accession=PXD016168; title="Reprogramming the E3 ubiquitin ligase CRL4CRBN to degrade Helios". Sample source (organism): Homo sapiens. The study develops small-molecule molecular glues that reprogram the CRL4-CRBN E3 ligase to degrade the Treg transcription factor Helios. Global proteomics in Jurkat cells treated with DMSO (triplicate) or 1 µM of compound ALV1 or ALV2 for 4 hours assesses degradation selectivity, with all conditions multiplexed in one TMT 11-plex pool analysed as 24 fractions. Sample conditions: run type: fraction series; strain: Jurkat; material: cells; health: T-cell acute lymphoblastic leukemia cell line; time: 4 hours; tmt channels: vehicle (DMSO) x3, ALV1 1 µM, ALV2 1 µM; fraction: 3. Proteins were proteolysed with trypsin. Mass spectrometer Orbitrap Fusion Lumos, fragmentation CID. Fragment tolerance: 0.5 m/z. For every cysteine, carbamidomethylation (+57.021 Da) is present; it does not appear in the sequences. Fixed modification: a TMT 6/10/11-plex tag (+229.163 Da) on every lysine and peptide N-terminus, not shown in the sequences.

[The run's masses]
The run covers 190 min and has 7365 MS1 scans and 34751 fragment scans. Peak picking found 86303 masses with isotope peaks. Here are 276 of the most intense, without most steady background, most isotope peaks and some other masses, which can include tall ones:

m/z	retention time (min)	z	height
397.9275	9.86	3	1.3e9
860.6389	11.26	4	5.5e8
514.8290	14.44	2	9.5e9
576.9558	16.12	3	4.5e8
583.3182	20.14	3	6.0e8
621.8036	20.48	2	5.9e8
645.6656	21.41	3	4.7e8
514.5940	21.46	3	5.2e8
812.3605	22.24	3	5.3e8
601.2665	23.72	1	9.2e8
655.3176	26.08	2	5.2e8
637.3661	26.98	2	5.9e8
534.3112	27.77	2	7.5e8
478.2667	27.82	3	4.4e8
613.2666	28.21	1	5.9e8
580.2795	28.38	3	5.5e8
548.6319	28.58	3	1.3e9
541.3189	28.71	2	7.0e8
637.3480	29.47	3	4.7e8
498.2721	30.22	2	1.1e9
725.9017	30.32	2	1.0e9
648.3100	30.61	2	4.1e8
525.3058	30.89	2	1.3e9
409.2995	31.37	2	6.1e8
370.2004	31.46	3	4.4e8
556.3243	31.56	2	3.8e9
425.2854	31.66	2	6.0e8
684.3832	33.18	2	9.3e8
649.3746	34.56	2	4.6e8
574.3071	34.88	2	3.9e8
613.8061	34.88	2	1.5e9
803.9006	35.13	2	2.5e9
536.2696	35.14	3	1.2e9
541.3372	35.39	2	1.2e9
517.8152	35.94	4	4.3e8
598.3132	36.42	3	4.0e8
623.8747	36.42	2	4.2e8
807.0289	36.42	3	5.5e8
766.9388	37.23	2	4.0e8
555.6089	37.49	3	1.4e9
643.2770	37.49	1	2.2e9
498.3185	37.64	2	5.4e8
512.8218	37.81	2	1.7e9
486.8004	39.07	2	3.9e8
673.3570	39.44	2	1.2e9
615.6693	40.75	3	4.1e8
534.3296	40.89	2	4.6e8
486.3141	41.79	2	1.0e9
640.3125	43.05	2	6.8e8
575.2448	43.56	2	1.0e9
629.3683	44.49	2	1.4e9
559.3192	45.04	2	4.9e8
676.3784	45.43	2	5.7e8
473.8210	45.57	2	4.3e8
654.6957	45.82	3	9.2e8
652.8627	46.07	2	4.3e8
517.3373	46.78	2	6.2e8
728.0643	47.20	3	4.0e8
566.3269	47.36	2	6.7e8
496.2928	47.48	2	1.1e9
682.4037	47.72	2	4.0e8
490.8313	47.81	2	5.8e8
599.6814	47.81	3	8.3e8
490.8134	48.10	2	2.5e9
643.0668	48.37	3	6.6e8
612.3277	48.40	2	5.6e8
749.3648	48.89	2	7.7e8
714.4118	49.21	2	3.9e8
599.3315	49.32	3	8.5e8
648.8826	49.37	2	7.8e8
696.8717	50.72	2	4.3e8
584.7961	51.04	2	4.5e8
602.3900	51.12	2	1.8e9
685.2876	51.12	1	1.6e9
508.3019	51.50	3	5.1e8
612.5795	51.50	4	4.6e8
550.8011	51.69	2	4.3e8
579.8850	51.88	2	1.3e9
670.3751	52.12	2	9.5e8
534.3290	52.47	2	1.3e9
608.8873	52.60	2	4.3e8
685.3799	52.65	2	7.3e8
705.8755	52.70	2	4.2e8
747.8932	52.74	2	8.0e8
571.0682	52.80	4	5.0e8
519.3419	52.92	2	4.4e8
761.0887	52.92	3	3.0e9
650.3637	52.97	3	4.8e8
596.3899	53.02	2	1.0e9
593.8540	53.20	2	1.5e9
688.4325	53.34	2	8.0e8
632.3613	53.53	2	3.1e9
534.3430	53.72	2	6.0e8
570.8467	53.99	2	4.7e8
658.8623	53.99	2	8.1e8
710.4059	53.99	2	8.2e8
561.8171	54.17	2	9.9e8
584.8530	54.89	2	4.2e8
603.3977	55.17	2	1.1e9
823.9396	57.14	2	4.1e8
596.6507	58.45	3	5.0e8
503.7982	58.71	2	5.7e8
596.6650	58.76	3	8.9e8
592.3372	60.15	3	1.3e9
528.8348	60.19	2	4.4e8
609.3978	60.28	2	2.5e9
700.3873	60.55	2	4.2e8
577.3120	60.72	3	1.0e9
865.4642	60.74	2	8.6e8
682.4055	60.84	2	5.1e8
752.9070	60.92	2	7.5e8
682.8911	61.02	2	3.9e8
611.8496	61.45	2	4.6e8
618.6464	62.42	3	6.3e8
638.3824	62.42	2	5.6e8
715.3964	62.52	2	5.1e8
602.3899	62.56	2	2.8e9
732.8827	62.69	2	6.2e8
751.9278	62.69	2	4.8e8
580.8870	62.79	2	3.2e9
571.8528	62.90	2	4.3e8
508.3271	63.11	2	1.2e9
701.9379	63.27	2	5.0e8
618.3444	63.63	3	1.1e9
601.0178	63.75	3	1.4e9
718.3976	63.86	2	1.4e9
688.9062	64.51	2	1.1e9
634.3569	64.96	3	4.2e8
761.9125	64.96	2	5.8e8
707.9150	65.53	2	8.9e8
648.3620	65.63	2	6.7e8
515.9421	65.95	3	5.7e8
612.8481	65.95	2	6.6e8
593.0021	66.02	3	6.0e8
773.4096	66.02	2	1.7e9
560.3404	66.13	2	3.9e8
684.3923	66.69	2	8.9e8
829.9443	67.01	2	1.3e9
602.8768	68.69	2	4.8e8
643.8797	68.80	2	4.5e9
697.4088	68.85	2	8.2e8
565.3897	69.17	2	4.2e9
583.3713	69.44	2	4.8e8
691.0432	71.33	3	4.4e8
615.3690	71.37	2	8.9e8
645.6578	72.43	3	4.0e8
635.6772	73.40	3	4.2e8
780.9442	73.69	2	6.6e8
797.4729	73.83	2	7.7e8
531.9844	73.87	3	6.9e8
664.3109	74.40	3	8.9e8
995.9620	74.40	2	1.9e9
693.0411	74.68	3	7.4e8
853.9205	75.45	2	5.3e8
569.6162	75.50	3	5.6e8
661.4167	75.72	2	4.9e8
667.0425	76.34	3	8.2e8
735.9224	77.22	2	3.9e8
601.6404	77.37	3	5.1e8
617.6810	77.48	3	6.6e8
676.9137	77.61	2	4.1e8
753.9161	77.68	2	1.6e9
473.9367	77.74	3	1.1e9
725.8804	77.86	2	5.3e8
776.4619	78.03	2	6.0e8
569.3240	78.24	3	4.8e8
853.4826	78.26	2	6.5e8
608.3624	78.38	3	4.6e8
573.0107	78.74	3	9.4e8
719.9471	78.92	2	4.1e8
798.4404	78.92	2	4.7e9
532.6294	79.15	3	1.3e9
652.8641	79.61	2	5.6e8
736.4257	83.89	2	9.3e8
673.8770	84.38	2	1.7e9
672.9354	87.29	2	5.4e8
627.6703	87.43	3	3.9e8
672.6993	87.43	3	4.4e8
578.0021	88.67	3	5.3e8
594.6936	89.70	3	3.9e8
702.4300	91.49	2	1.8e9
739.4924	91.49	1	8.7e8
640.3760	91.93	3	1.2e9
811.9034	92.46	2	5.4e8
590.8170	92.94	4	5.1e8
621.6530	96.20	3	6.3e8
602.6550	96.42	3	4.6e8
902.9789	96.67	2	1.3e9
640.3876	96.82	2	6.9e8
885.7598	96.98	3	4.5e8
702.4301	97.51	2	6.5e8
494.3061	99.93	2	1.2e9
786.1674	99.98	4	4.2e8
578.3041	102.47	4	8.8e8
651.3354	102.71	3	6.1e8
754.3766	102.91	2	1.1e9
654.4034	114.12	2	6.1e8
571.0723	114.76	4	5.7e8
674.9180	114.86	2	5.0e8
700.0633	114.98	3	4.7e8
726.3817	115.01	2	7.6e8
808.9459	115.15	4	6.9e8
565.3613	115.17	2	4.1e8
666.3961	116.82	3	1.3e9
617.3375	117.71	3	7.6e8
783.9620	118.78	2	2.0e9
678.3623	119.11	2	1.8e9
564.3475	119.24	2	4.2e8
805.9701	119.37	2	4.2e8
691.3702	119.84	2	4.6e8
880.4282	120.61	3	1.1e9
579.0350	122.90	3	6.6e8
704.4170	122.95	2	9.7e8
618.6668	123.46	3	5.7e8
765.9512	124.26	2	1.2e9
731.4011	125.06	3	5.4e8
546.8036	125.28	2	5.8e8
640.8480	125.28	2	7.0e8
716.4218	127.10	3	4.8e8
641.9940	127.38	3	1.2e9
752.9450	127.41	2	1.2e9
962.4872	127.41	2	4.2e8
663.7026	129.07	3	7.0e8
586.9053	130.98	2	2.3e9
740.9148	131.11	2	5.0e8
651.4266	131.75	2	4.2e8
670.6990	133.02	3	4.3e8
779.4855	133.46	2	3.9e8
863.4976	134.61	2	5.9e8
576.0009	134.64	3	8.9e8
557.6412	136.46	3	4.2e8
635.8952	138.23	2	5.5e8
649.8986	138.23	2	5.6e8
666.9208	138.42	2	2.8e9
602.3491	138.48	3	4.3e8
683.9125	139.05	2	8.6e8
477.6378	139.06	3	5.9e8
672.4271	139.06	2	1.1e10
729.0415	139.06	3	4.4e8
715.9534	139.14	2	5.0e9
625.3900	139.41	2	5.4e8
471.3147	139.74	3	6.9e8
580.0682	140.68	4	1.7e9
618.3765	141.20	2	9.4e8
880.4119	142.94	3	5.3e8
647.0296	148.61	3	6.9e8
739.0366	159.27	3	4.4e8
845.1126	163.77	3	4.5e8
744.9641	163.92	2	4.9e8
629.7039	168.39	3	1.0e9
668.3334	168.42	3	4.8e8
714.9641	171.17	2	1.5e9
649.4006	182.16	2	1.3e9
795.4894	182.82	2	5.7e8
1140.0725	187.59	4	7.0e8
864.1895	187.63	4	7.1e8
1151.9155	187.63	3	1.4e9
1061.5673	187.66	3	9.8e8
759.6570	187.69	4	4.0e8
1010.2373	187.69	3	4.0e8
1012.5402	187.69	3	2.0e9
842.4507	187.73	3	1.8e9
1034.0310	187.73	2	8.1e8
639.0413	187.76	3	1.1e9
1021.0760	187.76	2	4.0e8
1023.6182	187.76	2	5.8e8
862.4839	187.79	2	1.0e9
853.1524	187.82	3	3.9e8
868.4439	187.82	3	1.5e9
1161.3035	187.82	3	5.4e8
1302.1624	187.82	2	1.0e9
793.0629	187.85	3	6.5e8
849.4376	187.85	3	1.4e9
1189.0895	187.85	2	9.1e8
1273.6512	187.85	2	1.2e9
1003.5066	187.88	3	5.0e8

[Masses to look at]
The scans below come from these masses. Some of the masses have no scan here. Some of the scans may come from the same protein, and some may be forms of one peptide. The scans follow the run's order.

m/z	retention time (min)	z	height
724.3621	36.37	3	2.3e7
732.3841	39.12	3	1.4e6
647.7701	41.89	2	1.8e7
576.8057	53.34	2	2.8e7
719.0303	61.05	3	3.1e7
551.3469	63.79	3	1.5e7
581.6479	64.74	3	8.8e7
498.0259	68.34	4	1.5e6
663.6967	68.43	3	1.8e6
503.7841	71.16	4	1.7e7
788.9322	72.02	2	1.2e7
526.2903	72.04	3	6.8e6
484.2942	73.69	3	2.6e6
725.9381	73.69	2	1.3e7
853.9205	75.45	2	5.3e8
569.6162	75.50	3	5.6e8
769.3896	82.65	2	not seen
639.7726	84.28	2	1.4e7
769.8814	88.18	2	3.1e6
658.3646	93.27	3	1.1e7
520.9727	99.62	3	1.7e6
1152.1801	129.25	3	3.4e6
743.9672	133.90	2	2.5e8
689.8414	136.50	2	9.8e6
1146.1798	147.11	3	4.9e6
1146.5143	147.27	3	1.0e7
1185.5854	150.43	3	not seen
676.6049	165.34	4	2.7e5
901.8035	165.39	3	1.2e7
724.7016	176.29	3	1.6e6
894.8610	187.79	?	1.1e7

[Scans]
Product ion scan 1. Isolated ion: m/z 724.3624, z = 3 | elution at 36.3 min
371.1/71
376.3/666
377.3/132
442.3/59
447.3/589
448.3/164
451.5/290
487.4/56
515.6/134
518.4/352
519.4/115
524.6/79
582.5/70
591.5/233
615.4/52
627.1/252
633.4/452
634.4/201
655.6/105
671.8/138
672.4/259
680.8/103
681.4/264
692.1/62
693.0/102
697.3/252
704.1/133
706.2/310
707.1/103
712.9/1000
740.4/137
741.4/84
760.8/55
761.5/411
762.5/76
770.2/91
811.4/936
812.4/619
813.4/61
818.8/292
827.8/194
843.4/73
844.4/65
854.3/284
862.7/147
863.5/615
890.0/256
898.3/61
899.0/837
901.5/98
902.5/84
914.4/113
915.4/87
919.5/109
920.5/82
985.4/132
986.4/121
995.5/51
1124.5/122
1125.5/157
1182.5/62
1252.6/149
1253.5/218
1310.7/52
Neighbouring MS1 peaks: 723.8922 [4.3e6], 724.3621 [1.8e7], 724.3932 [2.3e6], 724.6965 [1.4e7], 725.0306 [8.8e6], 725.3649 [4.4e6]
Peak labels: {"376.3": "y1 +K", "447.3": "y2 +A", "518.4": "y3 +A", "633.4": "y4 +D", "761.5": "y5 +Q", "919.5": "y7 +GT", "524.6": "y9 2+ +GA", "680.8": "y12 2+ +PSE", "740.4": "b4", "811.4": "b5 +A", "995.5": "b7 +PS", "1124.5": "b8 +E", "591.5": "b9 2+ +G", "1252.6": "b10 +A", "627.1": "b10 2+", "655.6": "b11 2+ +G", "706.2": "b12 2+ +T", "770.2": "b13 2+ +Q", "898.3": "b16 2+ +DAA", "615.4": "y4-H2O", "901.5": "y7-H2O", "671.8": "y12-H2O 2+", "582.5": "b9-H2O 2+", "377.3": "y1 isotope", "448.3": "y2 isotope", "519.4": "y3 isotope", "634.4": "y4 isotope", "741.4": "b4 isotope", "762.5": "y5 isotope", "812.4": "b5 isotope", "920.5": "y7 isotope"}
Top candidate: SM(ox)EFAPSEGAGTQDAAK, confident
Protein: Homeobox protein cut-like 1 (CUX1, P39880)

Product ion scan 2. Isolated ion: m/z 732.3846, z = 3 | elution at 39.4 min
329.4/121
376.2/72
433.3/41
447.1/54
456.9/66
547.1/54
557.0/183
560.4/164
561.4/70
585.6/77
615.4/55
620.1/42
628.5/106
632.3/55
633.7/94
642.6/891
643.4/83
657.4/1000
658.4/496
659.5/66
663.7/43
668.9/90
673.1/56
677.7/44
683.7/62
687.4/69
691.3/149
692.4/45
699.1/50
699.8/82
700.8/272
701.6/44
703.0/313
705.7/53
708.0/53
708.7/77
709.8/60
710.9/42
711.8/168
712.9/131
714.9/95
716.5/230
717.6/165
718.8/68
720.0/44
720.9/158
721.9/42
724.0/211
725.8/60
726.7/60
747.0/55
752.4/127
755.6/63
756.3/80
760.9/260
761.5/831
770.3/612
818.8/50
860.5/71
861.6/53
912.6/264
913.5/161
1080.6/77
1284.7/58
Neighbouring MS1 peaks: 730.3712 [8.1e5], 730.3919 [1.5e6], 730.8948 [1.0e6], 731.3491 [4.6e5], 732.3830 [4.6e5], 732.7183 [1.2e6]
Peak labels: {"376.2": "y1 +K", "560.4": "y3 +PS", "657.4": "y4 +P", "329.4": "y4 2+", "912.6": "y7 +PSA", "456.9": "y7 2+", "860.5": "b6", "557.0": "b8 2+ +HN(deam)", "585.6": "b9 2+ +G", "642.6": "b10 2+ +N", "691.3": "b11 2+ +P", "770.3": "b13 2+ +SA", "633.7": "b10-H2O 2+ or b10-NH3 2+", "561.4": "y3 isotope", "913.5": "y7 isotope"}
Top candidate: DLSISDHN(deam)GNPSAPPSK, probable
Protein: Protein FAM53B (FAM53B, Q14153)

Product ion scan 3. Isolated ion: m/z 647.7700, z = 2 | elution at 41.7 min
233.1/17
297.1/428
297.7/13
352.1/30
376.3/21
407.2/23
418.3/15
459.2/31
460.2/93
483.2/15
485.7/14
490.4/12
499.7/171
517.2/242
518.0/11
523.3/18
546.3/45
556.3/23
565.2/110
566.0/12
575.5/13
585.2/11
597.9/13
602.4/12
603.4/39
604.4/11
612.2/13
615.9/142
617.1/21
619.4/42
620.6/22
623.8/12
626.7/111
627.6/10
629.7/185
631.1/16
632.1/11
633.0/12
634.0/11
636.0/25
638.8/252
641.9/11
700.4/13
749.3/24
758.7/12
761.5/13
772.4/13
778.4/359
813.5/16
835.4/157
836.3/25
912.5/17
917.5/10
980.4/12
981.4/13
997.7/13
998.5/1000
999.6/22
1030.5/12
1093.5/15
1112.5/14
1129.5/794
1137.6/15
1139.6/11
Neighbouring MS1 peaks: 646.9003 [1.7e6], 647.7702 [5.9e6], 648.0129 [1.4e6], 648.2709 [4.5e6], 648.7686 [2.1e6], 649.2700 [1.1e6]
Peak labels: {"297.1": "y2 +MM(ox)", "460.2": "y3 +Y", "517.2": "y4 +G", "749.3": "y6 +TM", "459.2": "b2 +DN", "546.3": "b3 +S", "778.4": "b5 +TM", "835.4": "b6 +G", "998.5": "b7 +Y", "1129.5": "b8 +M", "619.4": "a4", "638.8": "precursor-H2O 2+", "518.0": "y4 isotope", "999.6": "b7 isotope"}
Top candidate: DNSTMGYMM(ox), confident
Protein: Heat shock protein HSP 90-beta (HSP90AB1, P08238) (or a close relative)

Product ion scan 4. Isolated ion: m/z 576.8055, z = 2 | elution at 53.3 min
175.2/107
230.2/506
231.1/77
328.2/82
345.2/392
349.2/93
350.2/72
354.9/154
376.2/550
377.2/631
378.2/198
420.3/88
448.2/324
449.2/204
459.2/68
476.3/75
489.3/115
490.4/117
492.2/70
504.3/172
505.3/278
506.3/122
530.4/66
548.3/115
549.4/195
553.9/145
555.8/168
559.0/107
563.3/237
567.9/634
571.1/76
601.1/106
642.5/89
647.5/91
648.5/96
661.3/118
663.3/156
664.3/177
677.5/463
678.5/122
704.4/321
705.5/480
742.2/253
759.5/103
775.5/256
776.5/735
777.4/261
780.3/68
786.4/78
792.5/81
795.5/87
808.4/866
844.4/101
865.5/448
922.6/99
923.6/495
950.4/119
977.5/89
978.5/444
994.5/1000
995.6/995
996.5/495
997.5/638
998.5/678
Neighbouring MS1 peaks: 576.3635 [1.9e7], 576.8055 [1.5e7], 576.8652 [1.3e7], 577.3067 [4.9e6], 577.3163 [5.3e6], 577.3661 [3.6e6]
Peak labels: {"175.2": "y1 +R", "476.3": "y4 +MGL", "661.3": "y6 +GQ", "808.4": "y7 +F", "492.2": "b2 +DF", "549.4": "b3 +G", "677.5": "b4 +Q", "865.5": "b6 +MG", "978.5": "b7 +L", "328.2": "y3-NH3", "459.2": "y4-NH3", "345.2": "b1 or y3", "567.9": "precursor-H2O 2+", "678.5": "b4 isotope"}
Top candidate: DFGQMGLR, confident
Protein: Nuclear body protein SP140-like protein (SP140L, Q9H930)

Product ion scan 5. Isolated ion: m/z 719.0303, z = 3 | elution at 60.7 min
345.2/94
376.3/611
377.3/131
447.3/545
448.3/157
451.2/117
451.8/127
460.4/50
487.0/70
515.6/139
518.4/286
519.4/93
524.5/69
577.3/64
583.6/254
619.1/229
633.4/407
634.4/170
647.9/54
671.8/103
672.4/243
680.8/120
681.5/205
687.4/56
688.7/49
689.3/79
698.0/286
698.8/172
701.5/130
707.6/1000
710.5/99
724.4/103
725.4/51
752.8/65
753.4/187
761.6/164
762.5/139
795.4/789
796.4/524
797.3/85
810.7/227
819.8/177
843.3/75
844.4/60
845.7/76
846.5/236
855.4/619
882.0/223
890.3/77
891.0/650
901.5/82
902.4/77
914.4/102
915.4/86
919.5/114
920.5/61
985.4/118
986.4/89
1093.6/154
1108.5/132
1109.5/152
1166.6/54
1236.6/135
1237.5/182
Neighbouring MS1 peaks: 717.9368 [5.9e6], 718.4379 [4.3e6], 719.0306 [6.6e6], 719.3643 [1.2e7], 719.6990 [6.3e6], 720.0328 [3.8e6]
Relative to scan 1, the neutral mass is about 16.00 Da lighter. The peaks in common include scan 1's y1, y2, y3, y4, y5, y7, y9 2+ and y12 2+. Shifted by that mass, divided by the ion's charge: scan 1's b4 to 724.4, b5 to 795.4, b8 to 1108.5, b9 2+ to 583.6, b10 to 1236.6.
Peak labels: {"376.3": "y1 +K", "447.3": "y2 +A", "518.4": "y3 +A", "633.4": "y4 +D", "761.6": "y5 +Q", "919.5": "y7 +GT", "460.4": "y7 2+", "524.5": "y9 2+ +GA", "680.8": "y12 2+ +PSE", "577.3": "b3 +SME", "724.4": "b4 +F", "795.4": "b5 +A", "1108.5": "b8 +PSE", "583.6": "b9 2+ +G", "1236.6": "b10 +A", "619.1": "b10 2+", "698.0": "b12 2+ +GT", "819.8": "b14 2+ +QD", "855.4": "b15 2+ +A", "890.3": "b16 2+ +A", "901.5": "y7-H2O", "487.0": "y8-H2O 2+", "707.6": "y13-H2O 2+", "752.8": "b13-H2O 2+", "377.3": "y1 isotope", "519.4": "y3 isotope", "634.4": "y4 isotope", "725.4": "b4 isotope", "796.4": "b5 isotope", "920.5": "y7 isotope"}
Top candidate: SMEFAPSEGAGTQDAAK, confident
Protein: Homeobox protein cut-like 1 (CUX1, P39880)

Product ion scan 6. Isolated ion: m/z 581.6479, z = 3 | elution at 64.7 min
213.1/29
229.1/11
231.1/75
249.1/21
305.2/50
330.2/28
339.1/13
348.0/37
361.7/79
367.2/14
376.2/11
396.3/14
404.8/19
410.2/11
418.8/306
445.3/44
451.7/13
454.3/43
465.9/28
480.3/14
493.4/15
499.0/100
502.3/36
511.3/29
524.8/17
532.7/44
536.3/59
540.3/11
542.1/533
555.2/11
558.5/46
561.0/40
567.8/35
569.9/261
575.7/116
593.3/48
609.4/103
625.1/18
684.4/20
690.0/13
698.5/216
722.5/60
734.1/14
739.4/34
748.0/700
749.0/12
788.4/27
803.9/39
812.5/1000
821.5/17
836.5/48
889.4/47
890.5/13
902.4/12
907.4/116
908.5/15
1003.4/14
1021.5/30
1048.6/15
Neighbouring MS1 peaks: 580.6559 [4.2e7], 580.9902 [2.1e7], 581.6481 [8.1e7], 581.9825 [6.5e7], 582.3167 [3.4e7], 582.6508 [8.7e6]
Peak labels: {"249.1": "y2 +ET", "907.4": "y8", "454.3": "y8 2+", "1021.5": "y9 +N", "511.3": "y9 2+", "567.8": "y10 2+ +I", "609.4": "b3 +HLE", "305.2": "b3 2+", "722.5": "b4 +I", "361.7": "b4 2+", "836.5": "b5 +N", "418.8": "b5 2+", "1048.6": "b7 +PD", "593.3": "b8 2+ +H", "698.5": "b10 2+ +PI", "748.0": "b11 2+ +V", "499.0": "b11 3+", "812.5": "b12 2+ +E", "542.1": "b12 3+", "231.1": "y2-H2O", "330.2": "y3-H2O", "889.4": "y8-H2O", "445.3": "y8-H2O 2+", "502.3": "y9-H2O 2+", "575.7": "precursor-H2O 3+", "890.5": "y8-H2O isotope", "908.5": "y8 isotope"}
Top candidate: HLEINPDHPIVET, confident
Protein: Heat shock protein HSP 90-beta (HSP90AB1, P08238)

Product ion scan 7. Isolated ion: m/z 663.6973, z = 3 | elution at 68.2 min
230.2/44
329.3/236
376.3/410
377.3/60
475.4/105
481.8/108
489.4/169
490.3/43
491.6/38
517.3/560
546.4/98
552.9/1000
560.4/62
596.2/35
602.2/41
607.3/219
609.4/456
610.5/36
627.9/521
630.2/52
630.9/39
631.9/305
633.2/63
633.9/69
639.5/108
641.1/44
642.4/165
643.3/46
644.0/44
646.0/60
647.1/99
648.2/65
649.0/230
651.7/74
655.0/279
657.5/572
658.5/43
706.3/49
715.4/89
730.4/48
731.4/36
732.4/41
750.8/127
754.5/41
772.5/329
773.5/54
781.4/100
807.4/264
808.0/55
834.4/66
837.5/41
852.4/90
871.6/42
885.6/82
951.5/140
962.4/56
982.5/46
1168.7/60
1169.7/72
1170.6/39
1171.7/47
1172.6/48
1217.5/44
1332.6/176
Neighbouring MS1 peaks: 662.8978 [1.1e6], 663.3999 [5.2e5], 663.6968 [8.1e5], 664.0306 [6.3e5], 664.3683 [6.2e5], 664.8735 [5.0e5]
Peak labels: {"376.3": "y1 +K", "489.4": "y2 +L", "560.4": "y3 +A", "657.5": "y4 +P", "329.3": "y4 2+", "772.5": "y5 +D", "885.6": "y6 +L", "642.4": "y10 2+", "706.3": "b4", "834.4": "b5 +Q", "962.4": "b6 +Q", "481.8": "b6 2+", "517.3": "b7 2+ +A", "552.9": "b8 2+ +A", "1217.5": "b9 +L", "609.4": "b9 2+", "1332.6": "b10 +D", "715.4": "b11 2+ +P", "750.8": "b12 2+ +A", "639.5": "y4-H2O", "754.5": "y5-H2O", "607.3": "a3", "377.3": "y1 isotope", "490.3": "y2 isotope", "658.5": "y4 isotope", "773.5": "y5 isotope"}
Top candidate: EM(ox)EAQQAALDPALK, confident
Protein: Homeobox protein cut-like 1 (CUX1, P39880)

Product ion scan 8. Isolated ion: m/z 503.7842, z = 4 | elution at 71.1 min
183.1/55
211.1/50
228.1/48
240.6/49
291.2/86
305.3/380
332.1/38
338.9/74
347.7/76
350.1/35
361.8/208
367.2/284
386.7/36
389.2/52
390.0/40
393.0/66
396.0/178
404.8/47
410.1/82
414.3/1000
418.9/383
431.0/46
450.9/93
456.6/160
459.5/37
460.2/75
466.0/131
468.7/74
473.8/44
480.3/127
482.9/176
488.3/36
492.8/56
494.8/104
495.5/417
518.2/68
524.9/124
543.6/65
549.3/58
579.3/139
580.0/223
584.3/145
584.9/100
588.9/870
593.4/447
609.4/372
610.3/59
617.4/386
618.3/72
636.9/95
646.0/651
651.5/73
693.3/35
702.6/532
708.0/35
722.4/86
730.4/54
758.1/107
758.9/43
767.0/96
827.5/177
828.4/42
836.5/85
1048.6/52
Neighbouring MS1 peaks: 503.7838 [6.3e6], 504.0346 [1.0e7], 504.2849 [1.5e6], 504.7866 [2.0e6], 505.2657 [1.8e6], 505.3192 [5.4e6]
Relative to scan 6, the neutral mass is about 269.19 Da heavier. Recurring here: that scan's b3, b3 2+, b4, b4 2+, b5, b5 2+, b7 and b8 2+. Moved by the same mass, divided by the ion's charge: scan 6's y2 to 518.2 (y4 here), y8 2+ to 588.9 (y10 2+ here), y9 2+ to 646.0 (y11 2+ here), y10 2+ to 702.6 (y12 2+ here).
Peak labels: {"389.2": "y3 +TLR", "518.2": "y4 +E", "617.4": "y5 +V", "730.4": "y6 +I", "827.5": "y7 +P", "414.3": "y7 2+", "482.9": "y8 2+ +H", "588.9": "y10 2+ +PD", "646.0": "y11 2+ +N", "702.6": "y12 2+ +I", "767.0": "y13 2+ +E", "367.2": "b1 +H", "480.3": "b2 +L", "609.4": "b3 +E", "305.3": "b3 2+", "722.4": "b4 +I", "361.8": "b4 2+", "836.5": "b5 +N", "418.9": "b5 2+", "1048.6": "b7 +PD", "524.9": "b7 2+", "593.4": "b8 2+ +H", "396.0": "b8 3+", "466.0": "b10 3+ +PI", "473.8": "y8-H2O 2+", "580.0": "y10-H2O 2+", "636.9": "y11-H2O 2+", "758.1": "y13-H2O 2+", "584.3": "b8-H2O 2+", "610.3": "b3 isotope", "618.3": "y5 isotope", "828.4": "y7 isotope"}
Top candidate: HLEINPDHPIVETLR, confident
Protein: Heat shock protein HSP 90-beta (HSP90AB1, P08238)

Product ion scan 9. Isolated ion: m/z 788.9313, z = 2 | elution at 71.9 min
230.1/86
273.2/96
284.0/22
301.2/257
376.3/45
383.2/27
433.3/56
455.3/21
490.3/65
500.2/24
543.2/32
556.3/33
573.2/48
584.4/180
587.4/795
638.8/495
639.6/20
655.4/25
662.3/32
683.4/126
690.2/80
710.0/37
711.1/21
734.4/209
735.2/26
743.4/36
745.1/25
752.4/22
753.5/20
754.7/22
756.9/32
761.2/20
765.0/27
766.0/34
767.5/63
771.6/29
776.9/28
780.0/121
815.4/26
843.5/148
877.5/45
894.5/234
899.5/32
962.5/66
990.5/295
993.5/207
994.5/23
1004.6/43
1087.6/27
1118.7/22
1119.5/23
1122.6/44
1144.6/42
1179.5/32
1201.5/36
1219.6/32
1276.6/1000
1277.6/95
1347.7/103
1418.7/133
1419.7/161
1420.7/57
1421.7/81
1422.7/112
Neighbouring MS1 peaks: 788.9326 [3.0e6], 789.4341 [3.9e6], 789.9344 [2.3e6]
Peak labels: {"376.3": "y1 +K", "433.3": "y2 +G", "490.3": "y3 +G", "587.4": "y4 +P", "734.4": "y5 +F", "894.5": "y6 +C", "993.5": "y7 +V", "1122.6": "y8 +E", "1179.5": "y9 +G", "1276.6": "y10 +P", "638.8": "y10 2+", "301.2": "b1 +A", "455.3": "b3 +PG", "584.4": "b4 +E", "683.4": "b5 +V", "843.5": "b6 +C", "990.5": "b7 +F", "1087.6": "b8 +P", "1144.6": "b9 +G", "1201.5": "b10 +G", "877.5": "y6-NH3", "273.2": "a1", "556.3": "a4", "655.4": "a5", "815.4": "a6", "962.5": "a7", "780.0": "precursor-H2O 2+", "735.2": "y5 isotope", "994.5": "y7 isotope", "1277.6": "y10 isotope"}
Top candidate: APGEVCFPGGK, confident
Protein: Peroxisomal coenzyme A diphosphatase NUDT7 (NUDT7, P0C024)

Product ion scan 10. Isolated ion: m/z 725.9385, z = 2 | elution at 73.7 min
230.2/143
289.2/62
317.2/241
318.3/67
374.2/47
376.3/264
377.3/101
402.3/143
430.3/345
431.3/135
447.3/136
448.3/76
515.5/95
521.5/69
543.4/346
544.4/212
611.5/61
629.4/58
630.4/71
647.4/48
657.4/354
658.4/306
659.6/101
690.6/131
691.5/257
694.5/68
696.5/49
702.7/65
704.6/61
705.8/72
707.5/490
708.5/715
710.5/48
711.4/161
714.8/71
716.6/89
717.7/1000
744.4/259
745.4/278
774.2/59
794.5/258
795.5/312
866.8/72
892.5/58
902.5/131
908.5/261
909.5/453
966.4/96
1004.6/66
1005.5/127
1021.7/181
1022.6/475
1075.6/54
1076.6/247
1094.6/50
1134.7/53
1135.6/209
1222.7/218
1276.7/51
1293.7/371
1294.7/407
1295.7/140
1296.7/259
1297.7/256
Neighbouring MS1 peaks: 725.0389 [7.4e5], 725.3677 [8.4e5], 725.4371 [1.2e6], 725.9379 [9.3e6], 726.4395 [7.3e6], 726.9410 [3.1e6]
Peak labels: {"376.3": "y1 +K", "447.3": "y2 +A", "707.5": "y4 +PY", "794.5": "y5 +S", "908.5": "y6 +N", "1021.7": "y7 +L", "1134.7": "y8 +I", "317.2": "b1 +S", "430.3": "b2 +I", "543.4": "b3 +L", "657.4": "b4 +N", "744.4": "b5 +S", "1075.6": "b8 +PYA", "289.2": "a1", "402.3": "a2", "515.5": "a3", "629.4": "a4", "431.3": "b2 isotope"}
Top candidate: SILNSPYAK, confident
Protein: Tubulin gamma-2 chain (TUBG2, Q9NRH3) (or a close relative)

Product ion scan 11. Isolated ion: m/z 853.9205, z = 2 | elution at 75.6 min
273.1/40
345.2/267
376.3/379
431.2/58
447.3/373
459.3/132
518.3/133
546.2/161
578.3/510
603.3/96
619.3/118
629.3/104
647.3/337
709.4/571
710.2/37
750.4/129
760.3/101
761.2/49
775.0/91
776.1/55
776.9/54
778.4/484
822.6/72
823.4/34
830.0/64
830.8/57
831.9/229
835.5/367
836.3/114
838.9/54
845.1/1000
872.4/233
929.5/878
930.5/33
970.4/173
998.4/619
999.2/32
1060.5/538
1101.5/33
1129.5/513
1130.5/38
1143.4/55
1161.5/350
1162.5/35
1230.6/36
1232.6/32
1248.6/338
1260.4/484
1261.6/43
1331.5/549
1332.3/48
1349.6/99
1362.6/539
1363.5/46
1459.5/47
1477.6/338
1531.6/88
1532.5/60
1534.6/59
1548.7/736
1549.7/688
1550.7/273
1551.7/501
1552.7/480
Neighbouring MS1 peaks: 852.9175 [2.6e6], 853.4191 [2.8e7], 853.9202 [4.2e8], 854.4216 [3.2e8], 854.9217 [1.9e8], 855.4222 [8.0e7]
Relative to scan 3, this peptide measures about 412.30 Da heavier. Shared peaks include that scan's b2, b3, b5, b7 and b8. Shifted by that mass: scan 3's y2 to 709.4 (y4 here), y3 to 872.4 (y5 here), y4 to 929.5 (y6 here), y6 to 1161.5 (y8 here).
Peak labels: {"376.3": "y1 +K", "447.3": "y2 +A", "578.3": "y3 +M", "709.4": "y4 +M", "872.4": "y5 +Y", "929.5": "y6 +G", "1060.5": "y7 +M", "1161.5": "y8 +T", "1248.6": "y9 +S", "1362.6": "y10 +N", "345.2": "b1 +D", "459.3": "b2 +N", "546.2": "b3 +S", "647.3": "b4 +T", "778.4": "b5 +M", "998.4": "b7 +GY", "1129.5": "b8 +M", "1260.4": "b9 +M", "1331.5": "b10 +A", "1143.4": "y8-H2O", "1230.6": "y9-H2O", "629.3": "b4-H2O", "760.3": "b5-H2O", "431.2": "a2", "518.3": "a3", "619.3": "a4", "750.4": "a5", "970.4": "a7", "1101.5": "a8", "1232.6": "a9", "845.1": "precursor-H2O 2+", "710.2": "y4 isotope", "761.2": "b5-H2O isotope", "930.5": "y6 isotope", "999.2": "b7 isotope", "1130.5": "b8 isotope", "1162.5": "y8 isotope", "1261.6": "b9 isotope", "1332.3": "b10 isotope", "1363.5": "y10 isotope"}
Top candidate: DNSTMGYMMAK, confident
Protein: Heat shock protein HSP 90-beta (HSP90AB1, P08238) (or a close relative)

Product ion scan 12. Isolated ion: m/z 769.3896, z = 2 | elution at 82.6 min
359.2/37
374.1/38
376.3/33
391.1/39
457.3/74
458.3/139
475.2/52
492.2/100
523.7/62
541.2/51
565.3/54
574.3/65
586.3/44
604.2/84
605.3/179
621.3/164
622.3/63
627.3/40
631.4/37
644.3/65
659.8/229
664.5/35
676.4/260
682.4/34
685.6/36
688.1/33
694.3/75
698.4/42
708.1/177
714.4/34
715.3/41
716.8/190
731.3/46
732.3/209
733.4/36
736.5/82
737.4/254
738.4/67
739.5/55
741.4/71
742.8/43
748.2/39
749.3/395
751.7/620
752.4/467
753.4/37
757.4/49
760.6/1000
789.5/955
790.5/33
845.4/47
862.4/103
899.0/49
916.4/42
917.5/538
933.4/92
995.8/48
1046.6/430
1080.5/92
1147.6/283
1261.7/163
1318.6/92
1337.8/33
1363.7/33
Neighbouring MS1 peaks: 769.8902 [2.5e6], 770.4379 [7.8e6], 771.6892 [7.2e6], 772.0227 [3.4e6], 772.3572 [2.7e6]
Peak labels: {"391.1": "y4", "492.2": "y5 +T", "621.3": "y6 +E", "749.3": "y7 +Q", "862.4": "y8 +I", "933.4": "y9 +A", "1080.5": "y10 +F", "359.2": "b1 +E", "458.3": "b2 +V", "605.3": "b3 +F", "676.4": "b4 +A", "789.5": "b5 +I", "917.5": "b6 +Q", "1046.6": "b7 +E", "1147.6": "b8 +T", "1261.7": "b9 +N", "1318.6": "b10 +G", "374.1": "y4-NH3", "475.2": "y5-NH3", "604.2": "y6-NH3", "731.3": "y7-H2O", "732.3": "y7-NH3", "845.4": "y8-NH3", "916.4": "y9-NH3", "760.6": "precursor-H2O 2+", "622.3": "y6 isotope", "733.4": "y7-NH3 isotope", "790.5": "b5 isotope"}
Top candidate: EVFAIQETNGNS, confident
Protein: Nuclear body protein SP140-like protein (SP140L, Q9H930)

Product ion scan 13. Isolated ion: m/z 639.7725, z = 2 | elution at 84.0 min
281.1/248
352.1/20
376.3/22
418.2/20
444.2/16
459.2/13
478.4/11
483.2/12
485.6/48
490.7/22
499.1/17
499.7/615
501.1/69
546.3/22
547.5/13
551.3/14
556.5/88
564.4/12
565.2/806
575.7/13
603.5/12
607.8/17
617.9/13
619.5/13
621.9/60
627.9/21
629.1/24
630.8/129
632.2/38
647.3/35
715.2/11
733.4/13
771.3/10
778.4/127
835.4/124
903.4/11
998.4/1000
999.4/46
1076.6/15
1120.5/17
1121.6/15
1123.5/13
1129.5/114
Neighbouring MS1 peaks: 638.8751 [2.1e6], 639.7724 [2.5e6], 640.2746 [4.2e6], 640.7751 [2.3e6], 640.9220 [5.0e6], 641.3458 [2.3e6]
Against scan 3, the neutral mass is about 15.99 Da lighter. The peaks in common include scan 3's b3, b5, b6, b7 and b8. Moved by the same mass: scan 3's y2 to 281.1, y4 to 501.1.
Peak labels: {"281.1": "y2 +MM", "501.1": "y4 +GY", "632.2": "y5 +M", "546.3": "b3 +DNS", "647.3": "b4 +T", "778.4": "b5 +M", "835.4": "b6 +G", "998.4": "b7 +Y", "1129.5": "b8 +M", "630.8": "precursor-H2O 2+", "999.4": "b7 isotope"}
Top candidate: DNSTMGYMM, confident
Protein: Heat shock protein HSP 90-beta (HSP90AB1, P08238) (or a close relative)

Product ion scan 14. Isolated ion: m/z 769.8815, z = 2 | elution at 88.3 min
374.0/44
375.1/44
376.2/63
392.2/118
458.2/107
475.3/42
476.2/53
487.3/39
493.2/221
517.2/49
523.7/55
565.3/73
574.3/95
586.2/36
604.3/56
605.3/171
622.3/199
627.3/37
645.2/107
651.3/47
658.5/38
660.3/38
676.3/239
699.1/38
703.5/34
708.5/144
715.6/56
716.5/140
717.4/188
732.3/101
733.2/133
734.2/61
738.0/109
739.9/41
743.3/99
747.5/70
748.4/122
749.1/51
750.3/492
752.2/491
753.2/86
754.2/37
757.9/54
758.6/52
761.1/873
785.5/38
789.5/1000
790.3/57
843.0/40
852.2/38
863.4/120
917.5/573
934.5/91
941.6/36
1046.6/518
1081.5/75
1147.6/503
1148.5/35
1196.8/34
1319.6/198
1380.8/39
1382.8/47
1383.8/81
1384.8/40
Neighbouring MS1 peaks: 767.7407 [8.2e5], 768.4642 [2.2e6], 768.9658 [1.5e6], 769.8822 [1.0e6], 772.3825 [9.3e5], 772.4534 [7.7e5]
Against scan 12, this peptide measures about 0.98 Da heavier. Shared peaks include that scan's b2, b3, b4, b5, b6, b7 and b8.
Peak labels: {"392.2": "y4", "493.2": "y5 +T", "622.3": "y6 +E", "750.3": "y7 +Q", "863.4": "y8 +I", "934.5": "y9 +A", "1081.5": "y10 +F", "458.2": "b2 +EV", "605.3": "b3 +F", "676.3": "b4 +A", "789.5": "b5 +I", "917.5": "b6 +Q", "1046.6": "b7 +E", "1147.6": "b8 +T", "1319.6": "b10 +N(deam)G", "375.1": "y4-NH3", "476.2": "y5-NH3", "604.3": "y6-H2O", "732.3": "y7-H2O", "733.2": "y7-NH3", "658.5": "b4-H2O", "761.1": "precursor-H2O 2+", "734.2": "y7-NH3 isotope", "790.3": "b5 isotope", "1148.5": "b8 isotope"}
Top candidate: EVFAIQETN(deam)GNS, probable
Protein: Nuclear body protein SP140-like protein (SP140L, Q9H930)

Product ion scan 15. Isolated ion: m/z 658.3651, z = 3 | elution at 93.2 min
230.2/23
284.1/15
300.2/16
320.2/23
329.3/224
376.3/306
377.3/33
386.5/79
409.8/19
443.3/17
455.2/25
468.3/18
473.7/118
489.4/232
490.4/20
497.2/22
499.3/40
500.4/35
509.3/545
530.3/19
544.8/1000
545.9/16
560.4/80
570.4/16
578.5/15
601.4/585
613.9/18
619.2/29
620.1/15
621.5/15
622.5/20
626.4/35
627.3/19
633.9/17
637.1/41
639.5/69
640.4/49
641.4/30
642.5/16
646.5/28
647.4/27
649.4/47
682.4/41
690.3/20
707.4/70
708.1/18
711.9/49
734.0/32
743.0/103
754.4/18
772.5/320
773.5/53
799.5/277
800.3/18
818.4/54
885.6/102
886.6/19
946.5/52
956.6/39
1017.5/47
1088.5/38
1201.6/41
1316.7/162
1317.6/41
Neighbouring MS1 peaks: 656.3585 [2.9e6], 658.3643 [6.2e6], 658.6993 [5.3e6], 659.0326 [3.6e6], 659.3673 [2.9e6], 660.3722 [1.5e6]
Compared with scan 7, the neutral mass is about 16.00 Da lighter. The peaks in common include that scan's y1, y2, y3, y4 2+, y5 and y6. Shifted by that mass, divided by the ion's charge: scan 7's b4 to 690.3, b5 to 818.4, b6 to 946.5, b6 2+ to 473.7, b7 2+ to 509.3.
Peak labels: {"376.3": "y1 +K", "489.4": "y2 +L", "560.4": "y3 +A", "329.3": "y4 2+ +P", "772.5": "y5 +D", "885.6": "y6 +L", "956.6": "y7 +A", "619.2": "b3 +EME", "690.3": "b4 +A", "818.4": "b5 +Q", "946.5": "b6 +Q", "473.7": "b6 2+", "1017.5": "b7 +A", "509.3": "b7 2+", "1088.5": "b8 +A", "544.8": "b8 2+", "1201.6": "b9 +L", "601.4": "b9 2+", "1316.7": "b10 +D", "707.4": "b11 2+ +P", "639.5": "y4-H2O", "377.3": "y1 isotope", "620.1": "b3 isotope", "773.5": "y5 isotope", "886.6": "y6 isotope", "1317.6": "b10 isotope"}
Top candidate: EMEAQQAALDPALK, confident
Protein: Homeobox protein cut-like 1 (CUX1, P39880)

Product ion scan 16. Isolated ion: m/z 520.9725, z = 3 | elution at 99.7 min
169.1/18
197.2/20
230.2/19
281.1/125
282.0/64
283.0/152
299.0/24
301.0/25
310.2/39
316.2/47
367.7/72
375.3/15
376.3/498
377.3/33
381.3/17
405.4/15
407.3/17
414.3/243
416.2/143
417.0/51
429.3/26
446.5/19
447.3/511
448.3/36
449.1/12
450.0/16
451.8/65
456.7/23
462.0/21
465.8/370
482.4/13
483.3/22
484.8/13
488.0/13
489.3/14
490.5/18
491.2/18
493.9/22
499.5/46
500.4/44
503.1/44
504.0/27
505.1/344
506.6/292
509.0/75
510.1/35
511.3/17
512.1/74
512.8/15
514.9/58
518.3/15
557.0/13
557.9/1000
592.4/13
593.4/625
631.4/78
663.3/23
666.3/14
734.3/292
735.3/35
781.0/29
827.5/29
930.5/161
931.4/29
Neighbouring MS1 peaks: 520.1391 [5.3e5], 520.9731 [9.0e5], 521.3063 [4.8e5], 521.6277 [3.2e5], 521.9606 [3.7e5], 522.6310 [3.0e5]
Peak labels: {"376.3": "y1 +K", "447.3": "y2 +A", "631.4": "y4 +LA", "316.2": "y4 2+", "827.5": "y6 +PV", "414.3": "y6 2+", "506.6": "y8 2+ +IA", "663.3": "b3 +CCI", "734.3": "b4 +A", "416.2": "b5 2+ +P", "930.5": "b6 +V", "465.8": "b6 2+", "557.9": "b8 2+ +LA", "593.4": "b9 2+ +A", "429.3": "y2-H2O", "456.7": "b6-H2O 2+", "377.3": "y1 isotope", "448.3": "y2 isotope", "735.3": "b4 isotope", "931.4": "b6 isotope"}
Top candidate: CCIAPVLAAK, confident
Protein: Glutamine amidotransferase-like class 1 domain-containing protein 3, mitochondrial (GATD3, P0DPI2)

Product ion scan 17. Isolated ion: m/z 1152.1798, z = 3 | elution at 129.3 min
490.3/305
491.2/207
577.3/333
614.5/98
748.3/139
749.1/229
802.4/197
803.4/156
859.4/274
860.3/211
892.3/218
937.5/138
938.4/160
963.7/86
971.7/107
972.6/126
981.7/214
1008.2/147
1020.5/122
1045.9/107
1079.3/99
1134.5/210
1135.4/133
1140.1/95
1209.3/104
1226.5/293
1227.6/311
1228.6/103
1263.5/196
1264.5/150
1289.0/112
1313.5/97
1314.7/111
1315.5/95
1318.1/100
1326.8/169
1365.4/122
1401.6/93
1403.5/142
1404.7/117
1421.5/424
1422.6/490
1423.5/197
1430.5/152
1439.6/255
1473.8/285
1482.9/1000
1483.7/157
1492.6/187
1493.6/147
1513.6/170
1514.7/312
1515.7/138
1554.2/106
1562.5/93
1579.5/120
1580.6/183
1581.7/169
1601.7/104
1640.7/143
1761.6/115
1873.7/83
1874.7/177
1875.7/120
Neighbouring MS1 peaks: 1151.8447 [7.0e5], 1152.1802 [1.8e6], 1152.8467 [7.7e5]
Peak labels: {"490.3": "y4", "577.3": "y5 +S", "802.4": "y7 +PQ", "859.4": "y8 +G", "1134.5": "y10 +DC", "1263.5": "y11 +E", "1421.5": "y13 +GT", "1492.6": "y14 +A", "1579.5": "y15 +S", "1227.6": "b8", "1401.6": "b10 +SS", "1514.7": "b11 +L", "1601.7": "b12 +S", "1761.6": "b13 +C", "1874.7": "b14 +L", "981.7": "b15 2+ +S", "1045.9": "b17 2+ +AG", "1326.8": "b22 2+", "1482.9": "b25 2+ +PQS", "1640.7": "b28 2+ +PFA", "972.6": "b15-H2O 2+", "1289.0": "b21-H2O 2+", "1473.8": "b25-H2O 2+", "1439.6": "y26 2+ or b24 2+", "1135.4": "y10 isotope", "1228.6": "b8 isotope", "1264.5": "y11 isotope", "1493.6": "y14 isotope", "1515.7": "b11 isotope", "1875.7": "b14 isotope"}
Top candidate: M(ox)AQN(deam)CQTFSSLSCLSAGTEDCGPQSPFAR via the M+1 peak, possible; or M(ox)AQNCQTFSSLSCLSAGTEDCGPQSPFAR via the M+2 peak, unlikely; or M(ox)AQNCQ(deam)TFSSLSCLSAGTEDCGPQSPFAR via the M+1 peak, unlikely; or M(ox)AQ(deam)NCQTFSSLSCLSAGTEDCGPQSPFAR via the M+1 peak, unlikely
The 1 Da shift has two readings: isotope or deamidation.
Protein: Protein FAM53B (FAM53B, Q14153)

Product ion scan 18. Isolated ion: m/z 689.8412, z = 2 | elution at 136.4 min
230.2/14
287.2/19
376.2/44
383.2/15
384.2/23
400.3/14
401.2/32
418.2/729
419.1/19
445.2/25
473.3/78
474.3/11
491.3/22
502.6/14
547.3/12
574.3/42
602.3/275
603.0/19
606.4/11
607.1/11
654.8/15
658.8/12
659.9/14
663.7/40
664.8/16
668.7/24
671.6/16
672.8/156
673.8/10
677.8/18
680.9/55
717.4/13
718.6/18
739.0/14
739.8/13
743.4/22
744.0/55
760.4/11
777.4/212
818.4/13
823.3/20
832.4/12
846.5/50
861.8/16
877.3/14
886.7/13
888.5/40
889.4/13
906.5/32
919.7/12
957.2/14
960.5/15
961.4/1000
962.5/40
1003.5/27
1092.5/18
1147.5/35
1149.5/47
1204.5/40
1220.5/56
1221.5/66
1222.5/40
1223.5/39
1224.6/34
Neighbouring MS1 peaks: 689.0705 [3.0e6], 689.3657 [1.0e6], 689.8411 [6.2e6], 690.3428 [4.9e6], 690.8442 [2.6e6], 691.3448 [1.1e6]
Peak labels: {"418.2": "y3 +WGR", "777.4": "y6 +PFD", "906.5": "y7 +E", "473.3": "b2 +GW", "602.3": "b3 +E", "846.5": "b5 +PF", "961.4": "b6 +D", "1147.5": "b7 +W", "1204.5": "b8 +G", "401.2": "y3-NH3", "888.5": "y7-H2O", "445.2": "a2", "574.3": "a3", "680.9": "precursor-H2O 2+", "419.1": "y3 isotope", "474.3": "b2 isotope", "962.5": "b6 isotope"}
Top candidate: GWEPFDWGR, confident
Protein: Fanconi anemia group E protein (FANCE, Q9HB96)

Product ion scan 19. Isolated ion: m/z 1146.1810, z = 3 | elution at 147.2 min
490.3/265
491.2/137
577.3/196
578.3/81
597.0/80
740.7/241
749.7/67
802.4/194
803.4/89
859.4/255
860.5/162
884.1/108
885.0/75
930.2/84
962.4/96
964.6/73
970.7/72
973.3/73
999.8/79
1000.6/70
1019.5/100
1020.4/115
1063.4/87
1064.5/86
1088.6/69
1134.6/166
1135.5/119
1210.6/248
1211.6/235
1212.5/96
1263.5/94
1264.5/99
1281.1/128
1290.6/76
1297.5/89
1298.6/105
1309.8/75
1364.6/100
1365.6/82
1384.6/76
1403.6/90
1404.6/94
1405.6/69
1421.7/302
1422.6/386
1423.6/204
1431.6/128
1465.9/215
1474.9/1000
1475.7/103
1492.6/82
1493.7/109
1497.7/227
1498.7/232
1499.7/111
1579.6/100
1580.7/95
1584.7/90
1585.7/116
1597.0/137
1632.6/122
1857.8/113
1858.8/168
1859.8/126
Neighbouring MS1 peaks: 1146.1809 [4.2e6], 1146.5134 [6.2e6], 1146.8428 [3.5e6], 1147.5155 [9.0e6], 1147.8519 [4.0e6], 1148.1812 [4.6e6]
Peak labels: {"490.3": "y4", "577.3": "y5 +S", "802.4": "y7 +PQ", "859.4": "y8 +G", "1019.5": "y9 +C", "1134.6": "y10 +D", "1263.5": "y11 +E", "1364.6": "y12 +T", "1421.7": "y13 +G", "1492.6": "y14 +A", "1579.6": "y15 +S", "970.7": "y18 2+ +SCL", "962.4": "b6", "1063.4": "b7 +T", "1210.6": "b8 +F", "1297.5": "b9 +S", "1384.6": "b10 +S", "1497.7": "b11 +L", "1584.7": "b12 +S", "1857.8": "b14 +CL", "973.3": "b15 2+ +S", "1403.6": "y13-H2O", "1404.6": "y13-NH3", "1475.7": "y14-NH3", "578.3": "y5 isotope", "803.4": "y7 isotope", "860.5": "y8 isotope", "1135.5": "y10 isotope", "1211.6": "b8 isotope", "1365.6": "y12 isotope", "1405.6": "y13-NH3 isotope", "1498.7": "b11 isotope", "1580.7": "y15 isotope"}
Top candidate: MAQNCQTFSSLSCLSAGTEDCGPQSPFAR, confident
Protein: Protein FAM53B (FAM53B, Q14153)

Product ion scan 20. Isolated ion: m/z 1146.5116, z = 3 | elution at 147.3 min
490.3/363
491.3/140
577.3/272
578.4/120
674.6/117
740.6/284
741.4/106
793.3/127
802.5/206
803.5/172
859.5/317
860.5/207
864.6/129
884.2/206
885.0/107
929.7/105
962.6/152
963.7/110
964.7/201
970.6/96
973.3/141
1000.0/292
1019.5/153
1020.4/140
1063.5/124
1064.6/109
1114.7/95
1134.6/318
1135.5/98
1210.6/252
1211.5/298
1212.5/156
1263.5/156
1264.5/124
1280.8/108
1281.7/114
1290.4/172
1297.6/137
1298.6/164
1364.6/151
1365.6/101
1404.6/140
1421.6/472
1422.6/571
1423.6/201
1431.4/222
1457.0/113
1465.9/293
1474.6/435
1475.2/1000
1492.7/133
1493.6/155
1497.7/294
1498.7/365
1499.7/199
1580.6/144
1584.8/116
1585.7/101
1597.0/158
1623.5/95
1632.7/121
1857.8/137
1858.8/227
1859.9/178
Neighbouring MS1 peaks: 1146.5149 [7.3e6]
Peak labels: {"490.3": "y4", "577.3": "y5 +S", "803.5": "y7 +PQ(deam)", "1020.4": "y9 +CG", "1135.5": "y10 +D", "1264.5": "y11 +E", "1365.6": "y12 +T", "1422.6": "y13 +G", "1493.6": "y14 +A", "1580.6": "y15 +S", "1114.7": "y21 2+", "1063.5": "b7", "1210.6": "b8 +F", "1297.6": "b9 +S", "1497.7": "b11 +SL", "1584.8": "b12 +S", "1857.8": "b14 +CL", "929.7": "b14 2+", "973.3": "b15 2+ +S", "1431.4": "b24 2+", "1474.6": "b25 2+ +S", "1597.0": "b27 2+ +PF", "1404.6": "y13-H2O", "1465.9": "b25-H2O 2+", "962.6": "b6 or y18-NH3 2+", "491.3": "y4 isotope", "578.4": "y5 isotope", "1423.6": "y13 isotope", "1585.7": "b12 isotope"}
Top candidate: MAQNCQTFSSLSCLSAGTEDCGPQ(deam)SPFAR, possible; or MAQNCQ(deam)TFSSLSCLSAGTEDCGPQSPFAR, unlikely; or MAQN(deam)CQTFSSLSCLSAGTEDCGPQSPFAR, unlikely; or MAQNCQTFSSLSCLSAGTEDCGPQSPFAR via the M+1 peak, unlikely
Protein: Protein FAM53B (FAM53B, Q14153), if the peptide is right

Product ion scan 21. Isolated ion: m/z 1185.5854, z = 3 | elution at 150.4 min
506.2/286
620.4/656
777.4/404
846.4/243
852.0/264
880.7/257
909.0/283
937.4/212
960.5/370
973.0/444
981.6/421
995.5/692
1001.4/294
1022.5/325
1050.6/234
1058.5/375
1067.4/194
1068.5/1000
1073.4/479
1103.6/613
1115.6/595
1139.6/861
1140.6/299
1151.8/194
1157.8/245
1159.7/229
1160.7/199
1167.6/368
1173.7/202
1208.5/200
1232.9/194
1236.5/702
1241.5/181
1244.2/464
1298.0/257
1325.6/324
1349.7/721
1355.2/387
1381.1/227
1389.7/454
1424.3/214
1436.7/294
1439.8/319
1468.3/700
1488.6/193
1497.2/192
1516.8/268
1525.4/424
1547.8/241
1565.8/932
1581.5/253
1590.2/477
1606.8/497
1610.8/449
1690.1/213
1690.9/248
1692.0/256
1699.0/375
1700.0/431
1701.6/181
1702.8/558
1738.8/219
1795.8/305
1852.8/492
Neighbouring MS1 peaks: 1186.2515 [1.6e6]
Peak labels: {"777.4": "y5", "981.6": "y7 +GF", "1068.5": "y8 +S", "1139.6": "y9 +A", "1325.6": "y10 +W", "1439.8": "y11 +N", "1610.8": "y13 +GN", "1738.8": "y15 +GA", "1795.8": "y16 +G", "1852.8": "y17 +G", "995.5": "y18 2+ +H", "1103.6": "y20 2+ +SE", "1241.5": "y22 2+ +YL", "1298.0": "y23 2+ +I", "1355.2": "y24 2+ +N", "1468.3": "y26 2+ +PE", "1525.4": "y27 2+ +N", "1606.8": "y28 2+ +Y", "506.2": "b2 +LY", "620.4": "b3 +N", "846.4": "b5 +PE", "960.5": "b6 +N", "1073.4": "b7 +I", "1236.5": "b8 +Y", "1349.7": "b9 +L", "1436.7": "b10 +S", "1565.8": "b11 +E", "1702.8": "b12 +H", "852.0": "b12 2+", "880.7": "b13 2+ +G", "909.0": "b14 2+ +G", "937.4": "b15 2+ +G", "973.0": "b16 2+ +A", "1001.4": "b17 2+ +G", "1058.5": "b18 2+ +N", "1115.6": "b19 2+ +N", "1208.5": "b20 2+ +W", "1244.2": "b21 2+ +A", "1389.7": "b24 2+ +SGF", "1497.2": "b26 2+ +SQ", "1590.2": "b28 2+ +GE", "1547.8": "b11-H2O", "1424.3": "b25-H2O 2+", "1488.6": "b26-NH3 2+ or b26-H2O 2+", "1516.8": "b27-H2O 2+ or y27-NH3 2+", "1140.6": "y9 isotope"}
Top candidate: LYNPENIYLSEHGGGAGNNWASGFSQGEK, confident
Protein: Tubulin gamma-2 chain (TUBG2, Q9NRH3) (or a close relative)

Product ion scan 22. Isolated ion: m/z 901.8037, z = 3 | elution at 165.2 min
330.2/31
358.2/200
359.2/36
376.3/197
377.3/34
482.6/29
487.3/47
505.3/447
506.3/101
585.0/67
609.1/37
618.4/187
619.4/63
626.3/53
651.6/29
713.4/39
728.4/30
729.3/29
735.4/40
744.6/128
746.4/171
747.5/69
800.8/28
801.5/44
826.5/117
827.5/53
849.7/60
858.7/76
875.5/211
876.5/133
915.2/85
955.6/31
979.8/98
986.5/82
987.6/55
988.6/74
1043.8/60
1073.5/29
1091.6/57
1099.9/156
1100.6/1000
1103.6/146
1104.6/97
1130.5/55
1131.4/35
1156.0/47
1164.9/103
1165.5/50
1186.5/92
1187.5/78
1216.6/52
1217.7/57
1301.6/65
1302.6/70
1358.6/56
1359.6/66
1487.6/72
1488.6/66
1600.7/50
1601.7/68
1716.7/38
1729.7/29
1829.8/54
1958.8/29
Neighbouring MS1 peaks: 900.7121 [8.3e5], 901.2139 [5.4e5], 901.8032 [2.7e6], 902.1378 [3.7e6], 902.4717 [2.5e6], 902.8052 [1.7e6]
Peak labels: {"376.3": "y1 +K", "505.3": "y2 +E", "618.4": "y3 +I", "746.4": "y4 +Q", "875.5": "y5 +E", "988.6": "y6 +I", "1103.6": "y7 +D", "1216.6": "y8 +L", "358.2": "b2 +GA", "626.3": "b5 +PGN", "713.4": "b6 +S", "826.5": "b7 +L", "986.5": "b8 +C", "1073.5": "b9 +S", "1186.5": "b10 +L", "1301.6": "b11 +D", "1358.6": "b12 +G", "1487.6": "b13 +E", "744.6": "b13 2+", "1600.7": "b14 +L", "800.8": "b14 2+", "915.2": "b16 2+ +DI", "979.8": "b17 2+ +E", "1099.9": "b19 2+ +QI", "487.3": "y2-H2O", "728.4": "y4-H2O", "735.4": "b13-H2O 2+", "330.2": "a2", "1164.9": "b20 2+ or y19-H2O 2+", "359.2": "b2 isotope", "377.3": "y1 isotope", "506.3": "y2 isotope", "619.4": "y3 isotope", "747.5": "y4 isotope", "827.5": "b7 isotope", "876.5": "y5 isotope", "987.6": "b8 isotope", "1104.6": "y7 isotope", "1187.5": "b10 isotope", "1488.6": "b13 isotope"}
Top candidate: GAPGNSLCSLDGELDIEQIEK, confident
Protein: Protein FAM53B (FAM53B, Q14153)

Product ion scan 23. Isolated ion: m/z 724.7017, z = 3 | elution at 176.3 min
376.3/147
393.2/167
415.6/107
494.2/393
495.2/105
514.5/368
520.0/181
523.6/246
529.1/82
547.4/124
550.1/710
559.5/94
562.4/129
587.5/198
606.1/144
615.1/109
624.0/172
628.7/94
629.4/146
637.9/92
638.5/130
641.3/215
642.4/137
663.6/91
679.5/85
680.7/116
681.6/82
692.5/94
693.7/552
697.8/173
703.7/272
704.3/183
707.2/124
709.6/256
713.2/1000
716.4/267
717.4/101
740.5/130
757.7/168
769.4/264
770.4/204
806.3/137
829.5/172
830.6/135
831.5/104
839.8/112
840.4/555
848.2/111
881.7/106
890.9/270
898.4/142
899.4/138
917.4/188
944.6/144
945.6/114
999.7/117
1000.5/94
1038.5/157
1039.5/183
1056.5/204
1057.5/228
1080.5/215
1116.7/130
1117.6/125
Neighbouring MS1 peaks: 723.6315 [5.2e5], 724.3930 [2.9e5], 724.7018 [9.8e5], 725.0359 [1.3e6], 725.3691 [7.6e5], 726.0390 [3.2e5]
Peak labels: {"393.2": "y3 +AM(ox)R", "494.2": "y4 +T", "641.3": "y5 +F", "769.4": "y6 +Q", "898.4": "y7 +E", "1056.5": "y9 +GT", "716.4": "b4", "829.5": "b5 +L", "944.6": "b6 +D", "1116.7": "b8 +TA", "587.5": "b9 2+ +G", "637.9": "b10 2+ +T", "840.4": "b13 2+ +EQF", "999.7": "b16 2+ +TAM(ox)", "550.1": "b8-H2O 2+", "693.7": "b11-H2O 2+", "495.2": "y4 isotope", "717.4": "b4 isotope"}
Top candidate: MLEILDTAGTEQFTAM(ox)R, confident
Protein: Ras-related protein Rap-1A (RAP1A, P62834) (or a close relative)

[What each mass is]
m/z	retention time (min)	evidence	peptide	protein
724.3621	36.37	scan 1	SM(ox)EFAPSEGAGTQDAAK	CUX1
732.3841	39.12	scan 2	DLSISDHN(deam)GNPSAPPSK	FAM53B
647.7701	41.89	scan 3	DNSTMGYMM(ox)	HSP90AB1 (or a close relative)
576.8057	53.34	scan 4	DFGQMGLR	SP140L
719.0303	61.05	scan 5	SMEFAPSEGAGTQDAAK	CUX1
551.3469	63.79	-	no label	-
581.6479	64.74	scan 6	HLEINPDHPIVET	HSP90AB1
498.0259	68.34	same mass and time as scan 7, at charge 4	EM(ox)EAQQAALDPALK	CUX1
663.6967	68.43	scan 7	EM(ox)EAQQAALDPALK	CUX1
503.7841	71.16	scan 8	HLEINPDHPIVETLR	HSP90AB1
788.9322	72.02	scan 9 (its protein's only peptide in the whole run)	APGEVCFPGGK	NUDT7 (rests on one peptide)
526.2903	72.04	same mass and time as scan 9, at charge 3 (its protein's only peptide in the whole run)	APGEVCFPGGK	NUDT7 (rests on one peptide)
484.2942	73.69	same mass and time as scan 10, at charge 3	SILNSPYAK	TUBG2 (or a close relative)
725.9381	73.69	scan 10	SILNSPYAK	TUBG2 (or a close relative)
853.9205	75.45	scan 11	DNSTMGYMMAK	HSP90AB1 (or a close relative)
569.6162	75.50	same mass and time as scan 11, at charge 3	DNSTMGYMMAK	HSP90AB1 (or a close relative)
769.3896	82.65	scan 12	EVFAIQETNGNS	SP140L
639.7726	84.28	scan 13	DNSTMGYMM	HSP90AB1 (or a close relative)
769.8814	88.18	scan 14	EVFAIQETN(deam)GNS	SP140L
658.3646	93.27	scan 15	EMEAQQAALDPALK	CUX1
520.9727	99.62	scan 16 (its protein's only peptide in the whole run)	CCIAPVLAAK	GATD3 (rests on one peptide)
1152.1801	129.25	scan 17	M(ox)AQN(deam)CQTFSSLSCLSAGTEDCGPQSPFAR via the M+1 peak (uncertain)	FAM53B
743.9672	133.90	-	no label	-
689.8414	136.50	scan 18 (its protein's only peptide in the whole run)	GWEPFDWGR	FANCE (rests on one peptide)
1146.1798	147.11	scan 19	MAQNCQTFSSLSCLSAGTEDCGPQSPFAR	FAM53B
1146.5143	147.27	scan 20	MAQNCQTFSSLSCLSAGTEDCGPQ(deam)SPFAR (only a guess)	FAM53B, if the peptide is right
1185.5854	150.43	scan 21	LYNPENIYLSEHGGGAGNNWASGFSQGEK	TUBG2 (or a close relative)
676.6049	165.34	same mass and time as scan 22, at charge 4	GAPGNSLCSLDGELDIEQIEK	FAM53B
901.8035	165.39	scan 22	GAPGNSLCSLDGELDIEQIEK	FAM53B
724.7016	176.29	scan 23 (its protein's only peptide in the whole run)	MLEILDTAGTEQFTAM(ox)R	RAP1A (or a close relative) (rests on one peptide)
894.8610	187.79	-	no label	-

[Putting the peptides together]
- Scans 1, 5, 7 and 15: 2 peptides of Homeobox protein cut-like 1 (CUX1, P39880). These scans cover residues 363-379 and 716-729 of its 1505 residues.
- Scans 2, 17, 19 and 22: 3 peptides of Protein FAM53B (FAM53B, Q14153). These scans cover residues 95-111, 300-328 and 401-421 of its 422 residues. Scan 20 may belong here too.
- Scans 3, 6, 8, 11 and 13: 4 peptides of Heat shock protein HSP 90-beta (HSP90AB1, P08238). These scans cover residues 613-623 and 625-639 of its 724 residues. 2 of the peptides could also come from a close relative.
- Scans 4, 12 and 14: 2 peptides of Nuclear body protein SP140-like protein (SP140L, Q9H930). These scans cover residues 551-558 and 569-580 of its 580 residues.
- Scans 10 and 21: 2 peptides of Tubulin gamma-2 chain (TUBG2, Q9NRH3). These scans cover residues 76-113 of its 451 residues. Each could also come from a close relative.